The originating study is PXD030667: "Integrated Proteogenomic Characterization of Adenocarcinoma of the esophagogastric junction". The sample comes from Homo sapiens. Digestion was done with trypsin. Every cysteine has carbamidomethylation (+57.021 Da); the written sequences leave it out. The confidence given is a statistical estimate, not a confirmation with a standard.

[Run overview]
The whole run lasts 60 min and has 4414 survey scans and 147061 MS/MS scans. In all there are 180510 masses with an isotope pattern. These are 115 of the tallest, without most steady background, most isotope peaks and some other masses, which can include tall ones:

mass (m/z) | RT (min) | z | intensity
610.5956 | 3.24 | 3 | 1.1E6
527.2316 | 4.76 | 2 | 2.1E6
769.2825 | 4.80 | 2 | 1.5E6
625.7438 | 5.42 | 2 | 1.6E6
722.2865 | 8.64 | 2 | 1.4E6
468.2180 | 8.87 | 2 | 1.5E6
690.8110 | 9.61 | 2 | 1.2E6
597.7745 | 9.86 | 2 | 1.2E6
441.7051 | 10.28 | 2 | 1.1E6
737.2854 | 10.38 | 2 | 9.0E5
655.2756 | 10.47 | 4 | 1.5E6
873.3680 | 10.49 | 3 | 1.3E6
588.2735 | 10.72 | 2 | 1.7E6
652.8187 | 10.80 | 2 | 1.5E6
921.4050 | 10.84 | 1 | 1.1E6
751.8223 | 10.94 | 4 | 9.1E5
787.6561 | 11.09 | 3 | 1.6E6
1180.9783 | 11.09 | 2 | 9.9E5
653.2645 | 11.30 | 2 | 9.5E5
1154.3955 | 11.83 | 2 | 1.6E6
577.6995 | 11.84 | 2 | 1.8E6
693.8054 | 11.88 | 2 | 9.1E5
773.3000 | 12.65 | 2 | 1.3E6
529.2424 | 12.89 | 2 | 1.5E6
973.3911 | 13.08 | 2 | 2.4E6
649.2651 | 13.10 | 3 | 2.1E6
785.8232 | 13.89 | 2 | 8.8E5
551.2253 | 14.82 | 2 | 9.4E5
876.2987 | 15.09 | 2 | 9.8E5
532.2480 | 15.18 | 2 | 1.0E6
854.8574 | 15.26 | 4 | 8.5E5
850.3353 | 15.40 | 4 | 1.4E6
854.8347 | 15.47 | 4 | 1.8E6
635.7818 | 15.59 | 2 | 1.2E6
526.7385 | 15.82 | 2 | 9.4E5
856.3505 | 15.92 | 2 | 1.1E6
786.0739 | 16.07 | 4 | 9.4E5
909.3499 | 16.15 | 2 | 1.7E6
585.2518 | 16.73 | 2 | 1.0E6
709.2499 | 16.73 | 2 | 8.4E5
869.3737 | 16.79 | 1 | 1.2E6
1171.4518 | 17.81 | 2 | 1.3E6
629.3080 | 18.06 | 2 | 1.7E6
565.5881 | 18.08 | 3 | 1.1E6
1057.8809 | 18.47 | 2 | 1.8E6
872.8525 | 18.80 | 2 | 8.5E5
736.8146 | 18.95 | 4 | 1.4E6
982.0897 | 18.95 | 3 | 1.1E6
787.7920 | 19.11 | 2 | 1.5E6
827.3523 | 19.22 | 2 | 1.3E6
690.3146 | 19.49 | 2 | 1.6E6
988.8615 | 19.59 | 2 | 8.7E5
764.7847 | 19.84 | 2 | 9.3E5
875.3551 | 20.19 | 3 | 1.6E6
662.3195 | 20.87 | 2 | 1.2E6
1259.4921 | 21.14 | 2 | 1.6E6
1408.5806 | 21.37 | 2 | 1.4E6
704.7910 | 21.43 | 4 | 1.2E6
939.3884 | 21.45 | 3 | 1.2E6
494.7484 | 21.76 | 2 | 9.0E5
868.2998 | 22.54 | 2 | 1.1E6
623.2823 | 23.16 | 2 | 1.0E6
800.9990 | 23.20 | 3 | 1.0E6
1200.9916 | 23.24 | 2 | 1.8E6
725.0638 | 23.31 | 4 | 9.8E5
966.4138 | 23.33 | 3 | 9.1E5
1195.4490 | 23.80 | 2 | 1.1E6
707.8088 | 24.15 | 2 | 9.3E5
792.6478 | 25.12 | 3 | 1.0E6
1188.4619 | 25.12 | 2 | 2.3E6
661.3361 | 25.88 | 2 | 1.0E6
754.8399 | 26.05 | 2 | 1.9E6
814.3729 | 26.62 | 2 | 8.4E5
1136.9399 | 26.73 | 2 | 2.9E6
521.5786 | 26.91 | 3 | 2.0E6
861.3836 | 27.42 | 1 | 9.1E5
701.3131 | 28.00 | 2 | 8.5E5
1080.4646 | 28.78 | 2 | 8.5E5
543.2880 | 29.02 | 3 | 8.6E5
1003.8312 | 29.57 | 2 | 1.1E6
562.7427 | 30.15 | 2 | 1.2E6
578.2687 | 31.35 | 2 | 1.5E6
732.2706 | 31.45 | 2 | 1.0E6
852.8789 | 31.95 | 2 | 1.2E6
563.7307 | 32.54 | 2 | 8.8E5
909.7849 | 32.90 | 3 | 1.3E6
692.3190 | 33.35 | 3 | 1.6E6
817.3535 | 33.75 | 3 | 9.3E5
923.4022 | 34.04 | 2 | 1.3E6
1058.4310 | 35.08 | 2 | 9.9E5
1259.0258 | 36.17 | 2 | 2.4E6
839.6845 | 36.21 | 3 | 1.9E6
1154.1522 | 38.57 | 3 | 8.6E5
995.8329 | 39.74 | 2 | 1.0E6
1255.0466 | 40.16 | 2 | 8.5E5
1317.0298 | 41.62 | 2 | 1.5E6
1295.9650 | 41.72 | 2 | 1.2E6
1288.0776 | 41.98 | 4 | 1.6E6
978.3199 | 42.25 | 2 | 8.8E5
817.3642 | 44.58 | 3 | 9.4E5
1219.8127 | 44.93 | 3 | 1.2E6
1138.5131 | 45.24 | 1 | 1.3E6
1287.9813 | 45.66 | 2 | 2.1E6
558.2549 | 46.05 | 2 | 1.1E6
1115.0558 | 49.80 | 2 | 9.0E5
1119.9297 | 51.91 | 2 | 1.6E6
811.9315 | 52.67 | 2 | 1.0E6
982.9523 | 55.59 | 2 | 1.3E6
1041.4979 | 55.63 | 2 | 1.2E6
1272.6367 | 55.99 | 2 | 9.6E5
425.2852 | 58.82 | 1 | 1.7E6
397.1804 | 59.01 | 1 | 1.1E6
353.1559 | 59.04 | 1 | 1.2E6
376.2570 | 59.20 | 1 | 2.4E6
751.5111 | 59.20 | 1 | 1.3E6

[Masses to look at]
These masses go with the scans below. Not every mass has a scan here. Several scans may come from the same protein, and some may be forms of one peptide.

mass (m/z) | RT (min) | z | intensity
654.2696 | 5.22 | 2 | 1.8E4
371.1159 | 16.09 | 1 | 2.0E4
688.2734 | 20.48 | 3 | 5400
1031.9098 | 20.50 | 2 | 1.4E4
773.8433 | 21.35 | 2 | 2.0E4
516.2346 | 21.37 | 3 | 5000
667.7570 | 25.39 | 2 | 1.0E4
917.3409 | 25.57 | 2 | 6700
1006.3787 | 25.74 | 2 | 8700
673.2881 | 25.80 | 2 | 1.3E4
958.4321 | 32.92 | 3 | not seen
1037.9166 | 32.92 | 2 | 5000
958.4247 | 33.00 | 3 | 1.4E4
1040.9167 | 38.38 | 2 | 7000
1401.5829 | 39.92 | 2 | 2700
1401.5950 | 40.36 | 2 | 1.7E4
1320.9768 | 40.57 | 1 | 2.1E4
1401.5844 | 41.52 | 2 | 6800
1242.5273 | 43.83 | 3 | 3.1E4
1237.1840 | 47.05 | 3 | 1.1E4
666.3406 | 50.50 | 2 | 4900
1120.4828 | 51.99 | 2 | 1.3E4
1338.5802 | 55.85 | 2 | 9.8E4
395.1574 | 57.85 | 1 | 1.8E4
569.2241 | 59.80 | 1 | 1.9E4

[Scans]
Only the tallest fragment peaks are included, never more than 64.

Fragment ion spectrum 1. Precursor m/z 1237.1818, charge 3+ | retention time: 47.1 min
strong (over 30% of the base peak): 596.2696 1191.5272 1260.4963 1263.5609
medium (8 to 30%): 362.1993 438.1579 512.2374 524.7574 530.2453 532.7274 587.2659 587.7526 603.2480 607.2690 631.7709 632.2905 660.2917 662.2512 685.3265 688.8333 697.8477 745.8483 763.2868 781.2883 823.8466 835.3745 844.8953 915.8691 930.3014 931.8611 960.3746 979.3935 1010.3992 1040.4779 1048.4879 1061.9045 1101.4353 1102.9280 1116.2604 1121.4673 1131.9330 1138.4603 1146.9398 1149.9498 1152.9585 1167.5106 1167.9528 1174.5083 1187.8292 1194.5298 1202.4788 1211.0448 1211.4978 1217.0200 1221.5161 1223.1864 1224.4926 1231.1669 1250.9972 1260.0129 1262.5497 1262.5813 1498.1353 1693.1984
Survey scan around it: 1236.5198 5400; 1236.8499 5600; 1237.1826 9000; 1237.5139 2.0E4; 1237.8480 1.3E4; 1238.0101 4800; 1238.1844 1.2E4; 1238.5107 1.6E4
Possible identities:
  ESIAESKS[Phospho]PEMSMQEDCISDIAPMQTDEQTNK (confidence 75%)
From: Protein O-GlcNAcase (OGA, O60502), if the peptide is right
Fragment matches:
- y3, 362.1993
- b5-18, 512.2374
- b5, 530.2453
- y10-18^2, 587.2659
- y10-17^2, 587.7526
- y10^2, 596.2696
- y13^2, 745.8483
- b15-98^2, 823.8466
- y7, 835.3745
- b10-98, 1040.4779
- b19-18^2, 1101.4353
- b10, 1138.4603
- b20^2, 1167.9528
- y10-17, 1174.5083
- y10, 1191.5272
- b21^2, 1224.4926
- prec-18^3, 1231.1669
- b22-18^2, 1250.9972
- b22^2, 1260.0129
- y11, 1262.5813
- y26-98^2, 1498.1353

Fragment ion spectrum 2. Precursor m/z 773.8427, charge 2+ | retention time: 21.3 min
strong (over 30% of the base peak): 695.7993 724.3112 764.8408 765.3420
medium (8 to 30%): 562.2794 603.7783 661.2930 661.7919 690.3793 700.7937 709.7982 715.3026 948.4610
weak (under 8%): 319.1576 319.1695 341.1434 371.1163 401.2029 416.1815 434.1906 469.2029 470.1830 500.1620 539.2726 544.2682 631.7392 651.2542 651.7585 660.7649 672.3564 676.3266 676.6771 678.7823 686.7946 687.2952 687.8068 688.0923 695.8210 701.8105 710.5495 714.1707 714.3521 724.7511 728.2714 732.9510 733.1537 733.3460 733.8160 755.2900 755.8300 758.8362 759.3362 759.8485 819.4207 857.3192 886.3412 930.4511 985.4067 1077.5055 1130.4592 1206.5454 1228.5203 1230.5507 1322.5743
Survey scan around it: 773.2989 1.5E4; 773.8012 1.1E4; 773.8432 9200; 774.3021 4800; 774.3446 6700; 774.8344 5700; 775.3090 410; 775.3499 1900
Possible identities:
  QPDEEPMDMVVEK (confidence 90%)
From: Protein O-GlcNAcase (OGA, O60502)
Fragment matches:
- b3, 341.1434
- y10^2, 603.7783
- y11^2, 661.2930
- y11^2 13C, 661.7919
- prec-18^2, 764.8408
- prec-17^2, 765.3420
- y8-18, 930.4511
- y8, 948.4610
- y9, 1077.5055
- y10, 1206.5454

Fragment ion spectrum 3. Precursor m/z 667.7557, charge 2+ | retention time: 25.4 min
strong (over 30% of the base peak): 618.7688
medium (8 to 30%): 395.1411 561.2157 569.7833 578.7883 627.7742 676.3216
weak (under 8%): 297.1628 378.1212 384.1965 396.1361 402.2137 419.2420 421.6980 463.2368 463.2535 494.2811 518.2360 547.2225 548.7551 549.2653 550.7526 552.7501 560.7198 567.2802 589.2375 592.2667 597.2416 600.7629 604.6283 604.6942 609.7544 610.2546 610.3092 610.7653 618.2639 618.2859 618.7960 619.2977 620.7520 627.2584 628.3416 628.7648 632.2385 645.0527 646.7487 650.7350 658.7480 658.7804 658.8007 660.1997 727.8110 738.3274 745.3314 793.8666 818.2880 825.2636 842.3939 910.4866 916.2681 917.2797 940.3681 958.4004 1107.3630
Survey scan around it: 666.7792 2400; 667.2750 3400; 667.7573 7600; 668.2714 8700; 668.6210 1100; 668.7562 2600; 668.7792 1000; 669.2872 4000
Possible identities:
  ARS[Phospho]PS[Phospho]PCPFR (confidence 99%)
From: Inositol-trisphosphate 3-kinase B (ITPKB, P27987)
Fragment matches:
- b3-98, 297.1628
- b3-17, 378.1212
- b3, 395.1411
- y3-17, 402.2137
- y3, 419.2420
- y7-98^2, 421.6980
- b5-98, 561.2157
- prec-98^2, 618.7688
- y9^2, 632.2385
- prec-18^2, 658.7480
- y5, 676.3216
- y6-98, 745.3314
- b7-98, 818.2880
- y7-98, 842.3939
- b7, 916.2681
- y7, 940.3681
- y8, 1107.3630

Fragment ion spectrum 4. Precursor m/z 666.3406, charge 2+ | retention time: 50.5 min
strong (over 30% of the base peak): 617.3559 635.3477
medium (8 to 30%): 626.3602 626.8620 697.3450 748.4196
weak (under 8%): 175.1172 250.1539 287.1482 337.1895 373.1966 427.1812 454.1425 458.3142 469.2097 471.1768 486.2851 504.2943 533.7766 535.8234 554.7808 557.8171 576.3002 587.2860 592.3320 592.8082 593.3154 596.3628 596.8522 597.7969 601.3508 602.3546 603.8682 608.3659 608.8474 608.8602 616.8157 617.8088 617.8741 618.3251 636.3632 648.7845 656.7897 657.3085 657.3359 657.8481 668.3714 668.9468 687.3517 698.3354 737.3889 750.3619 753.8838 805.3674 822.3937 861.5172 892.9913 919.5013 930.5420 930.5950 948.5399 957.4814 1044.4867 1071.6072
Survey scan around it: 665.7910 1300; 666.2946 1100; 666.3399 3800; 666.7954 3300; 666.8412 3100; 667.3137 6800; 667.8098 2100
Possible identities:
  FRS[Phospho]LIPSYIR (confidence 99%)
From: Ras-related protein Rab-6A (RAB6A, P20340) (or a close relative)
Fragment matches:
- y1, 175.1172
- b2-17, 287.1482
- b3-98, 373.1966
- b3-17, 454.1425
- b3, 471.1768
- b4-98, 486.2851
- y9^2, 592.8082
- prec-98^2, 617.3559
- y5-17, 618.3251
- y5, 635.3477
- prec-18^2, 657.3359
- b5, 697.3450
- y7, 861.5172
- y8-98, 930.5420
- b8, 1044.4867

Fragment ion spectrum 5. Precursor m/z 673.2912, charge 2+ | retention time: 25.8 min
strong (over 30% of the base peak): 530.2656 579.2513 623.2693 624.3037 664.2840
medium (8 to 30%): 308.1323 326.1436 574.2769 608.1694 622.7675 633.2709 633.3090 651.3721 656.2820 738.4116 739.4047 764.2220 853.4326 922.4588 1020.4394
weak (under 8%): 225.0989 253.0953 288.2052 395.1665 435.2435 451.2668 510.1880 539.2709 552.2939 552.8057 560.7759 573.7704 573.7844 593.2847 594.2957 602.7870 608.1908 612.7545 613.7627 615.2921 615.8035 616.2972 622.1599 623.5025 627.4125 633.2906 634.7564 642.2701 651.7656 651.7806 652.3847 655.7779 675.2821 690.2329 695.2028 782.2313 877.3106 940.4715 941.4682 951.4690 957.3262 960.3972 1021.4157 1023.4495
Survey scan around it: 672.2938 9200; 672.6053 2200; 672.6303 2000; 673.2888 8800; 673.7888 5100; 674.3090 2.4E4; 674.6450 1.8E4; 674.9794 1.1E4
Possible identities:
  TSHS[Phospho]DSSIYLR (confidence 99%)
From: Calmin (CLMN, Q96JQ2)
Fragment matches:
- SH internal, 225.0989
- y2, 288.2052
- b3-18, 308.1323
- b3, 326.1436
- b4-98, 395.1665
- y3, 451.2668
- b5-98, 510.1880
- y9-98^2, 530.2656
- y10-98^2, 573.7844
- y9^2, 579.2513
- b5, 608.1694
- y10-18^2, 613.7627
- y10^2, 622.7675
- y10^2 13C, 623.2693
- prec-98^2, 624.3037
- y5, 651.3721
- prec-18^2, 664.2840
- b6, 695.2028
- y6, 738.4116
- b7-18, 764.2220
- b7, 782.2313
- y7, 853.4326
- b8-18, 877.3106
- y8-98, 922.4588
- b9-98, 960.3972
- y8, 1020.4394

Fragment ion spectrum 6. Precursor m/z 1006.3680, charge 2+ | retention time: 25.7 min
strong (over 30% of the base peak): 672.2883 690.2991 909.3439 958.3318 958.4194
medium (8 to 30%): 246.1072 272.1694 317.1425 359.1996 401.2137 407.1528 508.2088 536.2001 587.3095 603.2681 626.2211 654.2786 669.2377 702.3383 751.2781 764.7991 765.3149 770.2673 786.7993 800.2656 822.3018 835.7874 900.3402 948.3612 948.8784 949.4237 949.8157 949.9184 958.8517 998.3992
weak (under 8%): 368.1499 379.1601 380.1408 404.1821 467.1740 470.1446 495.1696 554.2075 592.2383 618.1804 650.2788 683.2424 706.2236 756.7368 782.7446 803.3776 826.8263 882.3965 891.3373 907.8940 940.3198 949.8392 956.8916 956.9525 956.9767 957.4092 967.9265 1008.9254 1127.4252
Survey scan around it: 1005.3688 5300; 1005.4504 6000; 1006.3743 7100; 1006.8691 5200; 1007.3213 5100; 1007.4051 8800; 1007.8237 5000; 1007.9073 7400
Possible identities:
  SSSYEDS[Phospho]EEDISSDPER (confidence 35%)
  SSSYEDSEEDIS[Phospho]SDPER (confidence 30%)
  SSSYEDSEEDISS[Phospho]DPER (confidence 20%)
From: Inositol-trisphosphate 3-kinase B (ITPKB, P27987)
Fragment matches (first sequence):
- SYE internal, 380.1408
- y3, 401.2137
- b4-18, 407.1528
- SSYE internal, 467.1740
- SYED internal, 495.1696
- b5-18, 536.2001
- b5, 554.2075
- y5, 603.2681
- b6, 669.2377
- y6-18, 672.2883
- y6, 690.2991
- y7, 803.3776
- y14-98^2, 826.8263

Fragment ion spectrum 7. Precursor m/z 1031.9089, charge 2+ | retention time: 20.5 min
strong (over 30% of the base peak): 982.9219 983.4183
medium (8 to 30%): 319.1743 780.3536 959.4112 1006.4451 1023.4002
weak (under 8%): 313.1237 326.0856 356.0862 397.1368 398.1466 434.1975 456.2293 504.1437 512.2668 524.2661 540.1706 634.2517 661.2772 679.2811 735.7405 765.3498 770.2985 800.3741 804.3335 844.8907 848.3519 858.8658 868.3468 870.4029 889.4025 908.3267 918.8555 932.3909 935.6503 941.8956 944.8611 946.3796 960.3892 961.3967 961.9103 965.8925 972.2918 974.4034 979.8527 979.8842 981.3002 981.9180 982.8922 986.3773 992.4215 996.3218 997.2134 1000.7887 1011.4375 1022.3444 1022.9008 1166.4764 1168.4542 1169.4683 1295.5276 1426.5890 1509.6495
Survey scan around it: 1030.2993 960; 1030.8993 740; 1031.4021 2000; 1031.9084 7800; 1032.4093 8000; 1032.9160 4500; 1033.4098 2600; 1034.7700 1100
Possible identities:
  TKS[Phospho]WGEQCPETSGTDSGR (confidence 65%)
  T[Phospho]KSWGEQCPETSGTDSGR (confidence 20%)
From: Inositol-trisphosphate 3-kinase B (ITPKB, P27987)
Fragment matches (first sequence):
- y3, 319.1743
- y4, 434.1975
- y8, 780.3536
- y16-98^2, 868.3468
- y16-18^2, 908.3267
- y17-98^2, 932.3909
- b17^2, 944.8611
- b8-98, 959.4112
- prec-98^2, 982.9219
- prec-98^2 13C, 983.4183
- y10, 1006.4451
- prec-18^2, 1022.9008
- prec-17^2, 1023.4002
- y11, 1166.4764

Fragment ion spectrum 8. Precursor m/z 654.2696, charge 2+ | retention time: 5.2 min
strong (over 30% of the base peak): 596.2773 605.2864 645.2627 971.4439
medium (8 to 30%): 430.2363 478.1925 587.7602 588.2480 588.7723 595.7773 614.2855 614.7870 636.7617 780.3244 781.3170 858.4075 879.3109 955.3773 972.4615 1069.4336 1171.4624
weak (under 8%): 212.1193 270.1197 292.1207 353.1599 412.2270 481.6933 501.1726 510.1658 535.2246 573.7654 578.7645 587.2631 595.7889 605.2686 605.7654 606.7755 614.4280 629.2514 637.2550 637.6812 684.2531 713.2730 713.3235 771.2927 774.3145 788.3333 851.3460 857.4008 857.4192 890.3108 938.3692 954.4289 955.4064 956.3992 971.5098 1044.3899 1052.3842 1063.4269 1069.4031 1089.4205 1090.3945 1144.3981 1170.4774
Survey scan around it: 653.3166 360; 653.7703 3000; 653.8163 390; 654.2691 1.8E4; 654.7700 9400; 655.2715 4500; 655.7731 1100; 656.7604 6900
Possible identities:
  HTNPSSSS[Phospho]PGTR (confidence 70%)
  HTNPSSS[Phospho]SPGTR (confidence 10%)
  HTNPSS[Phospho]SSPGTR (confidence 5%)
From: Transforming growth factor-beta receptor-associated protein 1 (TGFBRAP1, Q8WUH2)
Fragment matches (first sequence):
- b3, 353.1599
- y4-18, 412.2270
- y4, 430.2363
- y9^2, 478.1925
- y10^2, 535.2246
- prec-98^2, 605.2864
- prec-18^2, 645.2627
- y7, 771.2927
- b8-98, 780.3244
- y9-98, 857.4192
- y9-17, 938.3692
- y9, 955.3773
- y10-98, 971.4439
- y10-17, 1052.3842
- y10, 1069.4336
- y11, 1170.4774

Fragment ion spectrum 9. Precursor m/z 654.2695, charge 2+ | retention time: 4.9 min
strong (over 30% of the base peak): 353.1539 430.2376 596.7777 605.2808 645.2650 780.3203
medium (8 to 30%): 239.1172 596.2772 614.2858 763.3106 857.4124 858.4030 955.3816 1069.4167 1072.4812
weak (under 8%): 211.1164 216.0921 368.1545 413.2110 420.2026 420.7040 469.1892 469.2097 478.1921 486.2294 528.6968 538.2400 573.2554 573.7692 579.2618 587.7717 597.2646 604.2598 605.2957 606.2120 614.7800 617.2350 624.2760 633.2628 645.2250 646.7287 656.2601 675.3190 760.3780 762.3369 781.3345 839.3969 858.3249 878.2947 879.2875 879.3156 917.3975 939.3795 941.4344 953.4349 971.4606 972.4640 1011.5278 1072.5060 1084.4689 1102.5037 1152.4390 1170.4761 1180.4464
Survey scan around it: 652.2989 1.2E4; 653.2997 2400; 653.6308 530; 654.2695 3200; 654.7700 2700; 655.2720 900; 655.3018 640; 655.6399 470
Possible identities:
  HTNPSSSS[Phospho]PGTR (confidence 85%)
  HTNPSSS[Phospho]SPGTR (confidence 10%)
From: Transforming growth factor-beta receptor-associated protein 1 (TGFBRAP1, Q8WUH2)
Fragment matches (first sequence):
- a2, 211.1164
- b2, 239.1172
- b3, 353.1539
- y4-17, 413.2110
- y4, 430.2376
- y9-18^2, 469.1892
- y9^2, 478.1921
- y10-98^2, 486.2294
- a6, 596.2772
- prec-98^2, 605.2808
- b6, 624.2760
- prec-18^2, 645.2650
- b8-98, 780.3203
- y9-98, 857.4124
- y8, 858.3249
- b8, 878.2947
- y9, 955.3816
- y10-98, 971.4606
- y10-98 13C, 972.4640
- y10, 1069.4167
- y11-98, 1072.5060
- y11-18, 1152.4390
- y11, 1170.4761

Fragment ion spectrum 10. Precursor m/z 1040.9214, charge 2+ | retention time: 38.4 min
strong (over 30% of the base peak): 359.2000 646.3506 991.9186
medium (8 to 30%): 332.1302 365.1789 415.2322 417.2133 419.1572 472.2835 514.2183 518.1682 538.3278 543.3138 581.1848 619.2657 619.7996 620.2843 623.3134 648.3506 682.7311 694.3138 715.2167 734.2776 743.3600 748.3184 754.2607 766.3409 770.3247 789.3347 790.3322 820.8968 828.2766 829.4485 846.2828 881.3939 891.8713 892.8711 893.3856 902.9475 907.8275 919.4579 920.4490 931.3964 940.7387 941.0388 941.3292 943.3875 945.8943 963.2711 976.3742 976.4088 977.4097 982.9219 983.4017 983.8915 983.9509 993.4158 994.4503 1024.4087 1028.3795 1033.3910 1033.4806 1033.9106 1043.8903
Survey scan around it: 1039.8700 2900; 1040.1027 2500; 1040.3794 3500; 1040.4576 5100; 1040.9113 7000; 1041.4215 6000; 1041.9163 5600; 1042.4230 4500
Possible identities:
  LSFSDS[Phospho]ESDNSADSSLPSR (confidence 50%)
  LSFS[Phospho]DSESDNSADSSLPSR (confidence 25%)
  LSFSDSES[Phospho]DNSADSSLPSR (confidence 10%)
  LS[Phospho]FSDSESDNSADSSLPSR (confidence 5%)
From: Protein ENL (MLLT1, Q03111)
Fragment matches (first sequence):
- y3, 359.2000
- b4-18, 417.2133
- y4, 472.2835
- b6-98, 619.2657
- y6, 646.3506
- y7-18, 743.3600
- b7-18, 828.2766
- b7, 846.2828
- y17-98^2, 891.8713
- prec-98^2, 991.9186
- y10, 1033.4806

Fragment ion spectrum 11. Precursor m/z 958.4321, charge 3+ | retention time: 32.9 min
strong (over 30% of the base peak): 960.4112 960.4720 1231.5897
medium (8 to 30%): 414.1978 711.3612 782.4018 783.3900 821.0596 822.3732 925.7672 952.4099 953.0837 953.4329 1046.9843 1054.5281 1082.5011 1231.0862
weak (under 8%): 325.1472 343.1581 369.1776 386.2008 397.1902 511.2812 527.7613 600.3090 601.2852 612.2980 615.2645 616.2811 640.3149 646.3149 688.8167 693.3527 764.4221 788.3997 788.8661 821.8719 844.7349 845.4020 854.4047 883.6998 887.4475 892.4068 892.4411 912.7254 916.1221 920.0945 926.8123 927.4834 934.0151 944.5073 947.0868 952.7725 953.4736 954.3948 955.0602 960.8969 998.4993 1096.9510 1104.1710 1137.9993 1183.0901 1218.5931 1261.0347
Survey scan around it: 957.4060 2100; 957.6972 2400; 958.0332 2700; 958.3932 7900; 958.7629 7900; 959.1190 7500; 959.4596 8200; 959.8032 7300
Possible identities:
  RAPSTSPSFEGTQETY[Phospho]TVAHEENVR (confidence 30%)
  RAPSTSPSFEGTQET[Phospho]YTVAHEENVR (confidence 20%)
  RAPSTSPS[Phospho]FEGTQETYTVAHEENVR (confidence 20%)
  RAPSTSPSFEGT[Phospho]QETYTVAHEENVR (confidence 10%)
From: MAPK regulated corepressor interacting protein 2 (MCRIP2, Q9BUT9)
Fragment matches (first sequence):
- y9^2, 527.7613
- b6, 600.3090
- b12-17^2, 601.2852
- y5, 646.3149
- y6, 783.3900
- b15^2, 788.8661
- y7, 854.4047
- prec-98^3, 925.7672
- prec-18^3, 952.4099
- prec-17^3, 952.7725
- y8, 953.4736
- b17^2, 960.8969
- y9, 1054.5281
- b12, 1218.5931

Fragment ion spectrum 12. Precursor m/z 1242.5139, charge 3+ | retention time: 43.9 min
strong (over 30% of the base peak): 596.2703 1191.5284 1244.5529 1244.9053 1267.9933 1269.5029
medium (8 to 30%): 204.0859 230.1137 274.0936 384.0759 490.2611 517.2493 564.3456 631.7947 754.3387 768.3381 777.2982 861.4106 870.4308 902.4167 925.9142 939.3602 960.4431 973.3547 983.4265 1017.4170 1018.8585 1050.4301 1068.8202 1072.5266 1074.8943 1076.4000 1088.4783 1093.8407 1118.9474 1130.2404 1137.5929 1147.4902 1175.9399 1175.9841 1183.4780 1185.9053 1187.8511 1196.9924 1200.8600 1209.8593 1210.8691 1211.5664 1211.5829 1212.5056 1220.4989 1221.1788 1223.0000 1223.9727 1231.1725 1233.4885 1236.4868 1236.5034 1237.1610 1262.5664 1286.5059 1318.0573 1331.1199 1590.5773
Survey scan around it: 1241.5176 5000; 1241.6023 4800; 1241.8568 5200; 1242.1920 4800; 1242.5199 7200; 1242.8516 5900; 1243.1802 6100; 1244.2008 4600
Possible identities:
  ES[Phospho]IAESKSPEMSM[Oxidation]QEDCISDIAPMQTDEQTNK (confidence 35%)
  ESIAESKS[Phospho]PEMSM[Oxidation]QEDCISDIAPMQTDEQTNK (confidence 25%)
  ESIAESKS[Phospho]PEM[Oxidation]SMQEDCISDIAPMQTDEQTNK (confidence 15%)
  ESIAES[Phospho]KSPEMSM[Oxidation]QEDCISDIAPMQTDEQTNK (confidence 10%)
From: Protein O-GlcNAcase (OGA, O60502)
Fragment matches (first sequence):
- y4, 490.2611
- y10^2, 596.2703
- y16^2, 925.9142
- y17^2, 983.4265
- b20^2, 1175.9399
- y10, 1191.5284
- prec-98^3, 1209.8593
- y21-17^2, 1220.4989
- prec-64^3, 1221.1788
- b21-17^2, 1223.9727
- prec-18^3, 1236.5034
- y11-18, 1244.5529
- y11, 1262.5664
- b22^2, 1267.9933
- b11, 1269.5029

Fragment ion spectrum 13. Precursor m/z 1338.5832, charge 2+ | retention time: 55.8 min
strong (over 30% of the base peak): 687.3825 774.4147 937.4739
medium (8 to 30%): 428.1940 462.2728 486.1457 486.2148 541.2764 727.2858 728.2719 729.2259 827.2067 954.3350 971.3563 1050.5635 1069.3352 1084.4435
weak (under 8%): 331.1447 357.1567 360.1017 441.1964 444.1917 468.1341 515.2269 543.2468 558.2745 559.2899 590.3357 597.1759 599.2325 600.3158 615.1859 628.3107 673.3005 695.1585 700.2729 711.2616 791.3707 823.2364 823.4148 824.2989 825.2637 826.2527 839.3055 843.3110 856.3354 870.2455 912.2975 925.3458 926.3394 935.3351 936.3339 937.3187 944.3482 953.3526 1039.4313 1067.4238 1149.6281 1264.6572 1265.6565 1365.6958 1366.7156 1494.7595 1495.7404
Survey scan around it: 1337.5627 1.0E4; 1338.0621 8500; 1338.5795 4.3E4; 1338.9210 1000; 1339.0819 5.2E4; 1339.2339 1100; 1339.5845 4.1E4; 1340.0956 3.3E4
Possible identities:
  LENEGS[Phospho]DEDIETDVLYSPQMALK (confidence 99%)
From: Protein O-GlcNAcase (OGA, O60502)
Fragment matches:
- QMA internal, 331.1447
- PQM internal, 357.1567
- DED internal, 360.1017
- PQMA internal, 428.1940
- SPQM internal, 444.1917
- y4, 462.2728
- b4, 486.2148
- PQMAL internal, 541.2764
- b5, 543.2468
- y5, 590.3357
- y6, 687.3825
- b7-98, 727.2858
- y7, 774.4147
- b7, 825.2637
- b8-98, 856.3354
- y8, 937.4739
- b9-98, 971.3563
- y9, 1050.5635
- b9, 1069.3352
- b10-98, 1084.4435
- y10, 1149.6281
- y11, 1264.6572
- y11 13C, 1265.6565
- y12, 1365.6958
- y13, 1494.7595

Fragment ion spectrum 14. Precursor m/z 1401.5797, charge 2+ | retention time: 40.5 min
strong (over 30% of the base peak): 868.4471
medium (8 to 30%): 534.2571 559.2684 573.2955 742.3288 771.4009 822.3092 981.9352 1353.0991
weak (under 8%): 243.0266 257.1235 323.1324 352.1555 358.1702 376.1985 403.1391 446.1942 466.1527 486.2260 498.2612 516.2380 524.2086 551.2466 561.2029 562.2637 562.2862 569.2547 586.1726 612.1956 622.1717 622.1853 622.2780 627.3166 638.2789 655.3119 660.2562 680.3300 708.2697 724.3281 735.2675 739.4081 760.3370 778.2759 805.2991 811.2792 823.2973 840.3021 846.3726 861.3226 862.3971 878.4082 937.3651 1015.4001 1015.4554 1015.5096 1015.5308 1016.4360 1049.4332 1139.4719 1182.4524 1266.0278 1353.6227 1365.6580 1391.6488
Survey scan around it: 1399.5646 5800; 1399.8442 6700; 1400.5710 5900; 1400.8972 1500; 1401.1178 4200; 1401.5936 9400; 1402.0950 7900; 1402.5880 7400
Possible identities:
  NS[Phospho]PSSSLSPGSGGTDSDSSFPPTPTAER (confidence 55%)
  NSPS[Phospho]SSLSPGSGGTDSDSSFPPTPTAER (confidence 20%)
  NSPSS[Phospho]SLSPGSGGTDSDSSFPPTPTAER (confidence 10%)
  NSPSSS[Phospho]LSPGSGGTDSDSSFPPTPTAER (confidence 5%)
From: Calmin (CLMN, Q96JQ2)
Fragment matches (first sequence):
- y3-17, 358.1702
- PSSSLS internal, 559.2684
- y5, 573.2955
- b6-18, 622.1853
- b7-98, 655.3119
- b7-18, 735.2675
- b8-98, 742.3288
- y7, 771.4009
- b8-18, 822.3092
- b8-17, 823.2973
- b8, 840.3021
- y8, 868.4471
- b9, 937.3651
- y20^2, 981.9352
- y9, 1015.5308
- y21-18^2, 1016.4360
- y13, 1391.6488

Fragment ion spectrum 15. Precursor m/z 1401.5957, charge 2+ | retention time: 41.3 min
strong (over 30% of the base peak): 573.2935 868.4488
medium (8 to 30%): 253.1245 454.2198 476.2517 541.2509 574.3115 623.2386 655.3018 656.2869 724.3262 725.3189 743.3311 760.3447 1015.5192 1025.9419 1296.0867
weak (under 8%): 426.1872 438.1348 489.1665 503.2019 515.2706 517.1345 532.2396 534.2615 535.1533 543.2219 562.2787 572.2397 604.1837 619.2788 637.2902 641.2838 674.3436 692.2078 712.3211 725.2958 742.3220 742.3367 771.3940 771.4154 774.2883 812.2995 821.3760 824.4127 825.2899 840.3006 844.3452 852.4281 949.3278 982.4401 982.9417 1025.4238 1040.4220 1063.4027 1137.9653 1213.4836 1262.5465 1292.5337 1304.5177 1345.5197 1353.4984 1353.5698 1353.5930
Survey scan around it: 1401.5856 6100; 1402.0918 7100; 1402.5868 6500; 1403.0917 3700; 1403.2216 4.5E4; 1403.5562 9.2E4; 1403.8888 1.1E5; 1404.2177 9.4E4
Possible identities:
  NSPSSSLSPGSGGTDSDSS[Phospho]FPPTPTAER (confidence 30%)
  NSPSSSLSPGSGGTDSDS[Phospho]SFPPTPTAER (confidence 20%)
  NSPSSSLSPGSGGTDS[Phospho]DSSFPPTPTAER (confidence 20%)
  NSPSSSLSPGS[Phospho]GGTDSDSSFPPTPTAER (confidence 10%)
From: Calmin (CLMN, Q96JQ2), if the peptide is right
Fragment matches (first sequence):
- y4, 476.2517
- DSS[Phospho]F internal, 517.1345
- y5, 573.2935
- b7-18, 655.3018
- b7-17, 656.2869
- y6, 674.3436
- b8-18, 742.3367
- b8, 760.3447
- y7, 771.3940
- y15^2, 844.3452
- y8, 868.4488
- y9, 1015.5192
- y26-17^2, 1292.5337

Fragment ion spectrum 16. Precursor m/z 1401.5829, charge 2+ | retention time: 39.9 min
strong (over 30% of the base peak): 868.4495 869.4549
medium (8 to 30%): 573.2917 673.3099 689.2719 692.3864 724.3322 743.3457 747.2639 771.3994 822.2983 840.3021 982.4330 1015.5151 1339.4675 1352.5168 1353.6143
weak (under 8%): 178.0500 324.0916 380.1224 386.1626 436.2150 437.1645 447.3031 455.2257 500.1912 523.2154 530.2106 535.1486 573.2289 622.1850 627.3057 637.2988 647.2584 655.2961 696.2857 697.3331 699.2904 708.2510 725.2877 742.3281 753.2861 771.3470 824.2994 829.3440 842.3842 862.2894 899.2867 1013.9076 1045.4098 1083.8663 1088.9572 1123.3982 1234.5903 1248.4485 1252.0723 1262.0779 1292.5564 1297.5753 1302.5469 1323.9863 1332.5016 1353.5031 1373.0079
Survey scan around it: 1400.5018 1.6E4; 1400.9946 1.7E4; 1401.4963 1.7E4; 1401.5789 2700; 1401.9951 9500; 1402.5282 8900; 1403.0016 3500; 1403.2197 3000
Possible identities:
  NSPSSSLS[Phospho]PGSGGTDSDSSFPPTPTAER (confidence 40%)
  NS[Phospho]PSSSLSPGSGGTDSDSSFPPTPTAER (confidence 20%)
  NSPSS[Phospho]SLSPGSGGTDSDSSFPPTPTAER (confidence 10%)
  NSPSSS[Phospho]LSPGSGGTDSDSSFPPTPTAER (confidence 5%)
From: Calmin (CLMN, Q96JQ2), if the peptide is right
Fragment matches (first sequence):
- b4, 386.1626
- DSSF internal, 437.1645
- y5, 573.2917
- b7-18, 655.2961
- b7, 673.3099
- b8-98, 742.3281
- y7, 771.3994
- b8-18, 822.2983
- b8, 840.3021
- y8, 868.4495
- y9, 1015.5151
- y26-98^2, 1252.0723
- y26-17^2, 1292.5564

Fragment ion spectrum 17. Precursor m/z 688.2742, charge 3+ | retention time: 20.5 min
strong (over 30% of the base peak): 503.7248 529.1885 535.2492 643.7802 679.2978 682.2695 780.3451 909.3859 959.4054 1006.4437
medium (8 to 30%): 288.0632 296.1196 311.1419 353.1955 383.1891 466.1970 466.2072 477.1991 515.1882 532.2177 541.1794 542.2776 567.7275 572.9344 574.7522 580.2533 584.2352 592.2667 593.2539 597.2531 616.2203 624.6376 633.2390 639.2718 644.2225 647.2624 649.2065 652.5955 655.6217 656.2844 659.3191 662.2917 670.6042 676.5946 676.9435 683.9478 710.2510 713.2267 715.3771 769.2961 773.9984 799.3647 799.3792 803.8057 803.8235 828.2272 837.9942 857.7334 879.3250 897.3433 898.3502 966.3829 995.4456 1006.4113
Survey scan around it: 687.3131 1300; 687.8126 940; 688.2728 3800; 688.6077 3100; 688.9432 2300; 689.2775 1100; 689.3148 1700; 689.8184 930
Possible identities:
  TKS[Phospho]WGEQCPETSGTDSGR (confidence 70%)
  T[Phospho]KSWGEQCPETSGTDSGR (confidence 30%)
From: Inositol-trisphosphate 3-kinase B (ITPKB, P27987)
Fragment matches (first sequence):
- y10^2, 503.7248
- EQCP internal, 515.1882
- b8^2, 529.1885
- y5, 535.2492
- b5-98, 542.2776
- y6, 592.2667
- b10-98^2, 593.2539
- b10-18^2, 633.2390
- b11-98^2, 643.7802
- prec-98^3, 655.6217
- y7, 679.2978
- prec-18^3, 682.2695
- b6, 769.2961
- y8, 780.3451
- b7-98, 799.3792
- b7-18, 879.3250
- b7, 897.3433
- y9, 909.3859
- b8-98, 959.4054
- y10, 1006.4437

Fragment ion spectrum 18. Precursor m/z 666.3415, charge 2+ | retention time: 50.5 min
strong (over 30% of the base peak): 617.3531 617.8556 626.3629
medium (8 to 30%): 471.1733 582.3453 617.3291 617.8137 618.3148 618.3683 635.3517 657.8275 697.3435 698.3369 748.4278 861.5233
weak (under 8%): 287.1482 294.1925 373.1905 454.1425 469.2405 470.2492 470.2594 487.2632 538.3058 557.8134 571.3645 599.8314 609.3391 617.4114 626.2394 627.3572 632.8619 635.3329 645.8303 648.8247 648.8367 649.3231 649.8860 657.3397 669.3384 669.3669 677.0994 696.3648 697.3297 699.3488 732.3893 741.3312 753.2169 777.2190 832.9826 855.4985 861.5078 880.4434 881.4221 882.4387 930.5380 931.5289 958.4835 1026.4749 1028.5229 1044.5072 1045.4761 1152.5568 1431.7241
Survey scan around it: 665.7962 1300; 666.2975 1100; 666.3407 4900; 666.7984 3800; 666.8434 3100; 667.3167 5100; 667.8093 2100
The same precursor as scan 4 and at about the same time. Recurring here: scan 4's b3, b5, b8, y5 and y7.
Possible identities:
  FRS[Phospho]LIPSYIR (confidence 99%)
From: Ras-related protein Rab-6A (RAB6A, P20340) (or a close relative)
Fragment matches:
- b2-17, 287.1482
- b3-17, 454.1425
- b3, 471.1733
- y4, 538.3058
- y5-18, 617.3291
- prec-98^2, 617.3531
- prec-98^2 13C, 617.8556
- y5-17, 618.3148
- y5, 635.3517
- prec-18^2, 657.3397
- prec-17^2, 657.8275
- b5, 697.3435
- y6, 748.4278
- y7, 861.5233
- b7, 881.4221
- y8-98, 930.5380
- b8-18, 1026.4749
- y8, 1028.5229
- b8, 1044.5072

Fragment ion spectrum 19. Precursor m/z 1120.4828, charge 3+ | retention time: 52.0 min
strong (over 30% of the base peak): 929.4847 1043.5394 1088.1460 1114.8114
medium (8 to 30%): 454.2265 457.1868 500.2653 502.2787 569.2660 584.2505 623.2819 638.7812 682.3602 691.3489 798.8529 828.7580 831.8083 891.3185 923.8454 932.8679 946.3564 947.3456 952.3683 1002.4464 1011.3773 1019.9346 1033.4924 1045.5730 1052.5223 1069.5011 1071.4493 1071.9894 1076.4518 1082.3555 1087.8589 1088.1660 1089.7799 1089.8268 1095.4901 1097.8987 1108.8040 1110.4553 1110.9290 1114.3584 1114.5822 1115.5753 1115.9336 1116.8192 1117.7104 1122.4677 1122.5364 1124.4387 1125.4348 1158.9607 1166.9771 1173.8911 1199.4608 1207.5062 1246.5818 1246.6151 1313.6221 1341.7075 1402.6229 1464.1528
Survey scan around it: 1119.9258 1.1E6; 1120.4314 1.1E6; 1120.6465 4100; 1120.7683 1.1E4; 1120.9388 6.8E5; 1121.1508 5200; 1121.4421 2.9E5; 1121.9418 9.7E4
Possible identities:
  ENDPMDSHQSQES[Phospho]PNLENIANPLEENVTK (confidence 35%)
  ENDPMDS[Phospho]HQSQESPNLENIANPLEENVTK (confidence 10%)
  ENDPMDSHQS[Phospho]QESPNLENIANPLEENVTK (confidence 10%)
From: Calmin (CLMN, Q96JQ2), if the peptide is right
Fragment matches (first sequence):
- y8, 929.4847
- y9, 1043.5394
- y10, 1114.5822
- prec-17^3, 1114.8114
- b20^2, 1158.9607
- y12, 1341.7075

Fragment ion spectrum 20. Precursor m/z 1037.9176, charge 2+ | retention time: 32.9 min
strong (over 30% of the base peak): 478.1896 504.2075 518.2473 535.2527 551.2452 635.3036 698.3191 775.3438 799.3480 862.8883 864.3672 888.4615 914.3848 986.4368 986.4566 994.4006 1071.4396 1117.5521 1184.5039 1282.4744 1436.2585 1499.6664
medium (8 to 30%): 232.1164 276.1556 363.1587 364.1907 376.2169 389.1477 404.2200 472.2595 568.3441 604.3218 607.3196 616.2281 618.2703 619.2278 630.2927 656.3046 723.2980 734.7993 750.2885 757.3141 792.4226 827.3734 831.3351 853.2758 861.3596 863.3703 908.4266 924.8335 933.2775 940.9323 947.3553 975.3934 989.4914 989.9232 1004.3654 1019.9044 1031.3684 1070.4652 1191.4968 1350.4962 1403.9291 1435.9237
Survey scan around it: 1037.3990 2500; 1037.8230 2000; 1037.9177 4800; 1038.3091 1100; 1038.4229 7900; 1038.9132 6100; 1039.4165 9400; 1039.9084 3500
Possible identities:
  AYQDTTLNS[Phospho]SSEYCVEK (confidence 50%)
  AYQDTTLNSS[Phospho]SEYCVEK (confidence 40%)
  AYQDTTLNSSS[Phospho]EYCVEK (confidence 5%)
From: Putative pre-mRNA-splicing factor ATP-dependent RNA helicase DHX32 (DHX32, Q7L7V1)
Fragment matches (first sequence):
- y2, 276.1556
- CVE internal, 389.1477
- b4, 478.1896
- y4, 535.2527
- y5, 698.3191
- y6, 827.3734
- y7, 914.3848
- y9-98, 1070.4652
- y10-98, 1184.5039
- y10, 1282.4744
- y13-98, 1499.6664

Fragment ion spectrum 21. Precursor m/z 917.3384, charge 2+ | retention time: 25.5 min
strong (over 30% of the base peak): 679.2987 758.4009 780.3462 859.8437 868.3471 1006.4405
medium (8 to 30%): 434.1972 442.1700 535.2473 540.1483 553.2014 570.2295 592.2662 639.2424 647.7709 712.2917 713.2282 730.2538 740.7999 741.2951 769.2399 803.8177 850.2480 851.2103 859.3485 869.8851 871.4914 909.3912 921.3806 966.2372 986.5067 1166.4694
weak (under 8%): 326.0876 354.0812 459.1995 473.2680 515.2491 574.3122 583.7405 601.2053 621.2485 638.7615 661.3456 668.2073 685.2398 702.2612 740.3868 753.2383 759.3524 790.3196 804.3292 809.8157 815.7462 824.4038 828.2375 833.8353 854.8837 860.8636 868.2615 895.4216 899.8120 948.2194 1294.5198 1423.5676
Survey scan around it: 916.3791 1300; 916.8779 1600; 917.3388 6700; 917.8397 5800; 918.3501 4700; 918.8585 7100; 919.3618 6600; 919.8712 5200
Possible identities:
  S[Phospho]WGEQCPETSGTDSGR (confidence 99%)
From: Inositol-trisphosphate 3-kinase B (ITPKB, P27987)
Fragment matches:
- a2, 326.0876
- b2, 354.0812
- y4, 434.1972
- b4-98, 442.1700
- y5, 535.2473
- b4, 540.1483
- b5-98, 570.2295
- y11^2, 583.7405
- y6, 592.2662
- y12-18^2, 638.7615
- y12^2, 647.7709
- b5, 668.2073
- y7, 679.2987
- y13^2, 712.2917
- b6-98, 730.2538
- y14^2, 740.7999
- y14^2 13C, 741.2951
- y8, 780.3462
- b6, 828.2375
- y15^2, 833.8353
- prec-98^2, 868.3471
- y9, 909.3912
- y10, 1006.4405
- y11, 1166.4694
- y12, 1294.5198
- y13, 1423.5676

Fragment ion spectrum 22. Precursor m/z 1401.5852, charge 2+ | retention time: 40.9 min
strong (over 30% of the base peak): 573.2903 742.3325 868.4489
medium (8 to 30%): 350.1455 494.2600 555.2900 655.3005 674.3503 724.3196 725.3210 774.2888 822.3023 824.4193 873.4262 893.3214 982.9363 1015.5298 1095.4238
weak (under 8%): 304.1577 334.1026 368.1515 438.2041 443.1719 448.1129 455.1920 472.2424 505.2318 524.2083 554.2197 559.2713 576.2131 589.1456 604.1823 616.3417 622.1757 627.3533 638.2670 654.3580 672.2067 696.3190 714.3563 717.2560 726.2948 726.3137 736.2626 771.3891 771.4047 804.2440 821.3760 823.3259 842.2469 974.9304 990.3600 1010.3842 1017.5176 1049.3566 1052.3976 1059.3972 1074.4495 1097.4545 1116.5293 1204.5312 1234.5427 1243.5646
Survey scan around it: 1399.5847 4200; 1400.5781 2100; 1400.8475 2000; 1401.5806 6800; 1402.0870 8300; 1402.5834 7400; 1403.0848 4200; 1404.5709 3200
Possible identities:
  NS[Phospho]PSSSLSPGSGGTDSDSSFPPTPTAER (confidence 40%)
  NSPS[Phospho]SSLSPGSGGTDSDSSFPPTPTAER (confidence 15%)
  NSPSSSLS[Phospho]PGSGGTDSDSSFPPTPTAER (confidence 10%)
  NSPSS[Phospho]SLSPGSGGTDSDSSFPPTPTAER (confidence 10%)
From: Calmin (CLMN, Q96JQ2), if the peptide is right
Fragment matches (first sequence):
- y2, 304.1577
- b4-98, 368.1515
- b5-98, 455.1920
- PSSSL internal, 472.2424
- PPTPT internal, 494.2600
- y5-18, 555.2900
- PSSSLS internal, 559.2713
- y5, 573.2903
- b6-18, 622.1757
- b7-98, 655.3005
- y6, 674.3503
- b7-17, 736.2626
- b8-98, 742.3325
- y7, 771.4047
- b8-18, 822.3023
- y8, 868.4489
- y9, 1015.5298

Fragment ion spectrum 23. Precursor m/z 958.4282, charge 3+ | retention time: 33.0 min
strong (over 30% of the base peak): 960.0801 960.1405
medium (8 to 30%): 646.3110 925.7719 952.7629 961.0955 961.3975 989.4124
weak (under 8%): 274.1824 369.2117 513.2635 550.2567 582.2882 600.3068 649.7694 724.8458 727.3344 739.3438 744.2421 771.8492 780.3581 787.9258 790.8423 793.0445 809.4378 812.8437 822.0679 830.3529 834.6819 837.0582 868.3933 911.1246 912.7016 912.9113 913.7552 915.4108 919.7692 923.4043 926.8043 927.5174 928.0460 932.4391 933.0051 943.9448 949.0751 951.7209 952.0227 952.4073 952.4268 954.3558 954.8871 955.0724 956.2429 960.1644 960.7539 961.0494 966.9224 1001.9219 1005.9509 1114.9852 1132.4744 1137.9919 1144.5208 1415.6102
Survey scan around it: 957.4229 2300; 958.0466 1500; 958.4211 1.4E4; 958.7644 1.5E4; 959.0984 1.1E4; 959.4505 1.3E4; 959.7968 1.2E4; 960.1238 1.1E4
Possible identities:
  RAPSTSPS[Phospho]FEGTQETYTVAHEENVR (confidence 15%)
  RAPSTS[Phospho]PSFEGTQETYTVAHEENVR (confidence 10%)
  RAPSTSPSFEGTQETY[Phospho]TVAHEENVR (confidence 10%)
  RAPSTSPSFEGTQETYT[Phospho]VAHEENVR (confidence 10%)
From: MAPK regulated corepressor interacting protein 2 (MCRIP2, Q9BUT9), if the peptide is right
Fragment matches (first sequence):
- y2, 274.1824
- b11-98^2, 550.2567
- b6-18, 582.2882
- b6, 600.3068
- y5, 646.3110
- b12^2, 649.7694
- y16-17^2, 923.4043
- prec-98^3, 925.7719
- b17-17^2, 952.4073
- prec-18^3, 952.4268
- prec-17^3, 952.7629
- b18-17^2, 1001.9219

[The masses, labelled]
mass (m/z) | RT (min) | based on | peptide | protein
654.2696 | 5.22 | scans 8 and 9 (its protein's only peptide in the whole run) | HTNPSSSS[Phospho]PGTR (site uncertain) | TGFBRAP1 (rests on one peptide)
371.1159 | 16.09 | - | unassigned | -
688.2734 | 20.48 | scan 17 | TKS[Phospho]WGEQCPETSGTDSGR (site uncertain) | ITPKB
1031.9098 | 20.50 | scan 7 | TKS[Phospho]WGEQCPETSGTDSGR (site uncertain) | ITPKB
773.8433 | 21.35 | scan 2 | QPDEEPMDMVVEK | OGA
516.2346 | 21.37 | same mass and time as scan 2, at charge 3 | QPDEEPMDMVVEK | OGA
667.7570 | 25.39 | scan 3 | ARS[Phospho]PS[Phospho]PCPFR | ITPKB
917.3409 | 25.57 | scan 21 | S[Phospho]WGEQCPETSGTDSGR | ITPKB
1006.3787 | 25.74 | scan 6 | SSSYEDS[Phospho]EEDISSDPER (site uncertain) | ITPKB
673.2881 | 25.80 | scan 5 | TSHS[Phospho]DSSIYLR | CLMN
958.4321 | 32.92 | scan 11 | RAPSTSPSFEGTQETY[Phospho]TVAHEENVR (site uncertain) | MCRIP2
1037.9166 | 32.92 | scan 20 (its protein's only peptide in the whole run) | AYQDTTLNS[Phospho]SSEYCVEK (site uncertain) | DHX32 (rests on one peptide)
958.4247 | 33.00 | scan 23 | RAPSTSPS[Phospho]FEGTQETYTVAHEENVR (only a guess) | MCRIP2, if the peptide is right
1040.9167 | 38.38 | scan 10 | LSFSDS[Phospho]ESDNSADSSLPSR (site uncertain) | MLLT1
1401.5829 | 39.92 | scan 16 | NSPSSSLS[Phospho]PGSGGTDSDSSFPPTPTAER (only a guess) | CLMN, if the peptide is right
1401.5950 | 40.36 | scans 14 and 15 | NS[Phospho]PSSSLSPGSGGTDSDSSFPPTPTAER (site uncertain) | CLMN
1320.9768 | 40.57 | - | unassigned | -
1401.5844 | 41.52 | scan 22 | NS[Phospho]PSSSLSPGSGGTDSDSSFPPTPTAER (only a guess) | CLMN, if the peptide is right
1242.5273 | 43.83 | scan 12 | ES[Phospho]IAESKSPEMSM[Oxidation]QEDCISDIAPMQTDEQTNK (site uncertain) | OGA
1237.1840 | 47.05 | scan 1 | ESIAESKS[Phospho]PEMSMQEDCISDIAPMQTDEQTNK (uncertain) | OGA, if the peptide is right
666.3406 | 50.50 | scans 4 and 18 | FRS[Phospho]LIPSYIR | RAB6A (or a close relative)
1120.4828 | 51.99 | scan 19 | ENDPMDSHQSQES[Phospho]PNLENIANPLEENVTK (only a guess) | CLMN, if the peptide is right
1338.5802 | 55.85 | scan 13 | LENEGS[Phospho]DEDIETDVLYSPQMALK | OGA
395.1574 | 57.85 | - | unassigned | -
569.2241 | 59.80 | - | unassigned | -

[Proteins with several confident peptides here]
- Scans 2, 12 and 13: 3 peptides of Protein O-GlcNAcase (OGA, O60502). These scans cover residues 359-381, 459-471 and 504-535 of its 916 residues. Scan 1 may belong here too.
- Scans 3, 6, 7, 17 and 21: 4 peptides of Inositol-trisphosphate 3-kinase B (ITPKB, P27987). These scans cover residues 172-181, 202-219 and 609-625 of its 946 residues.
- Scans 5 and 14: 2 peptides of Calmin (CLMN, Q96JQ2). These scans cover residues 150-177 and 904-914 of its 1002 residues. Scans 15, 16, 19 and 22 may belong here too.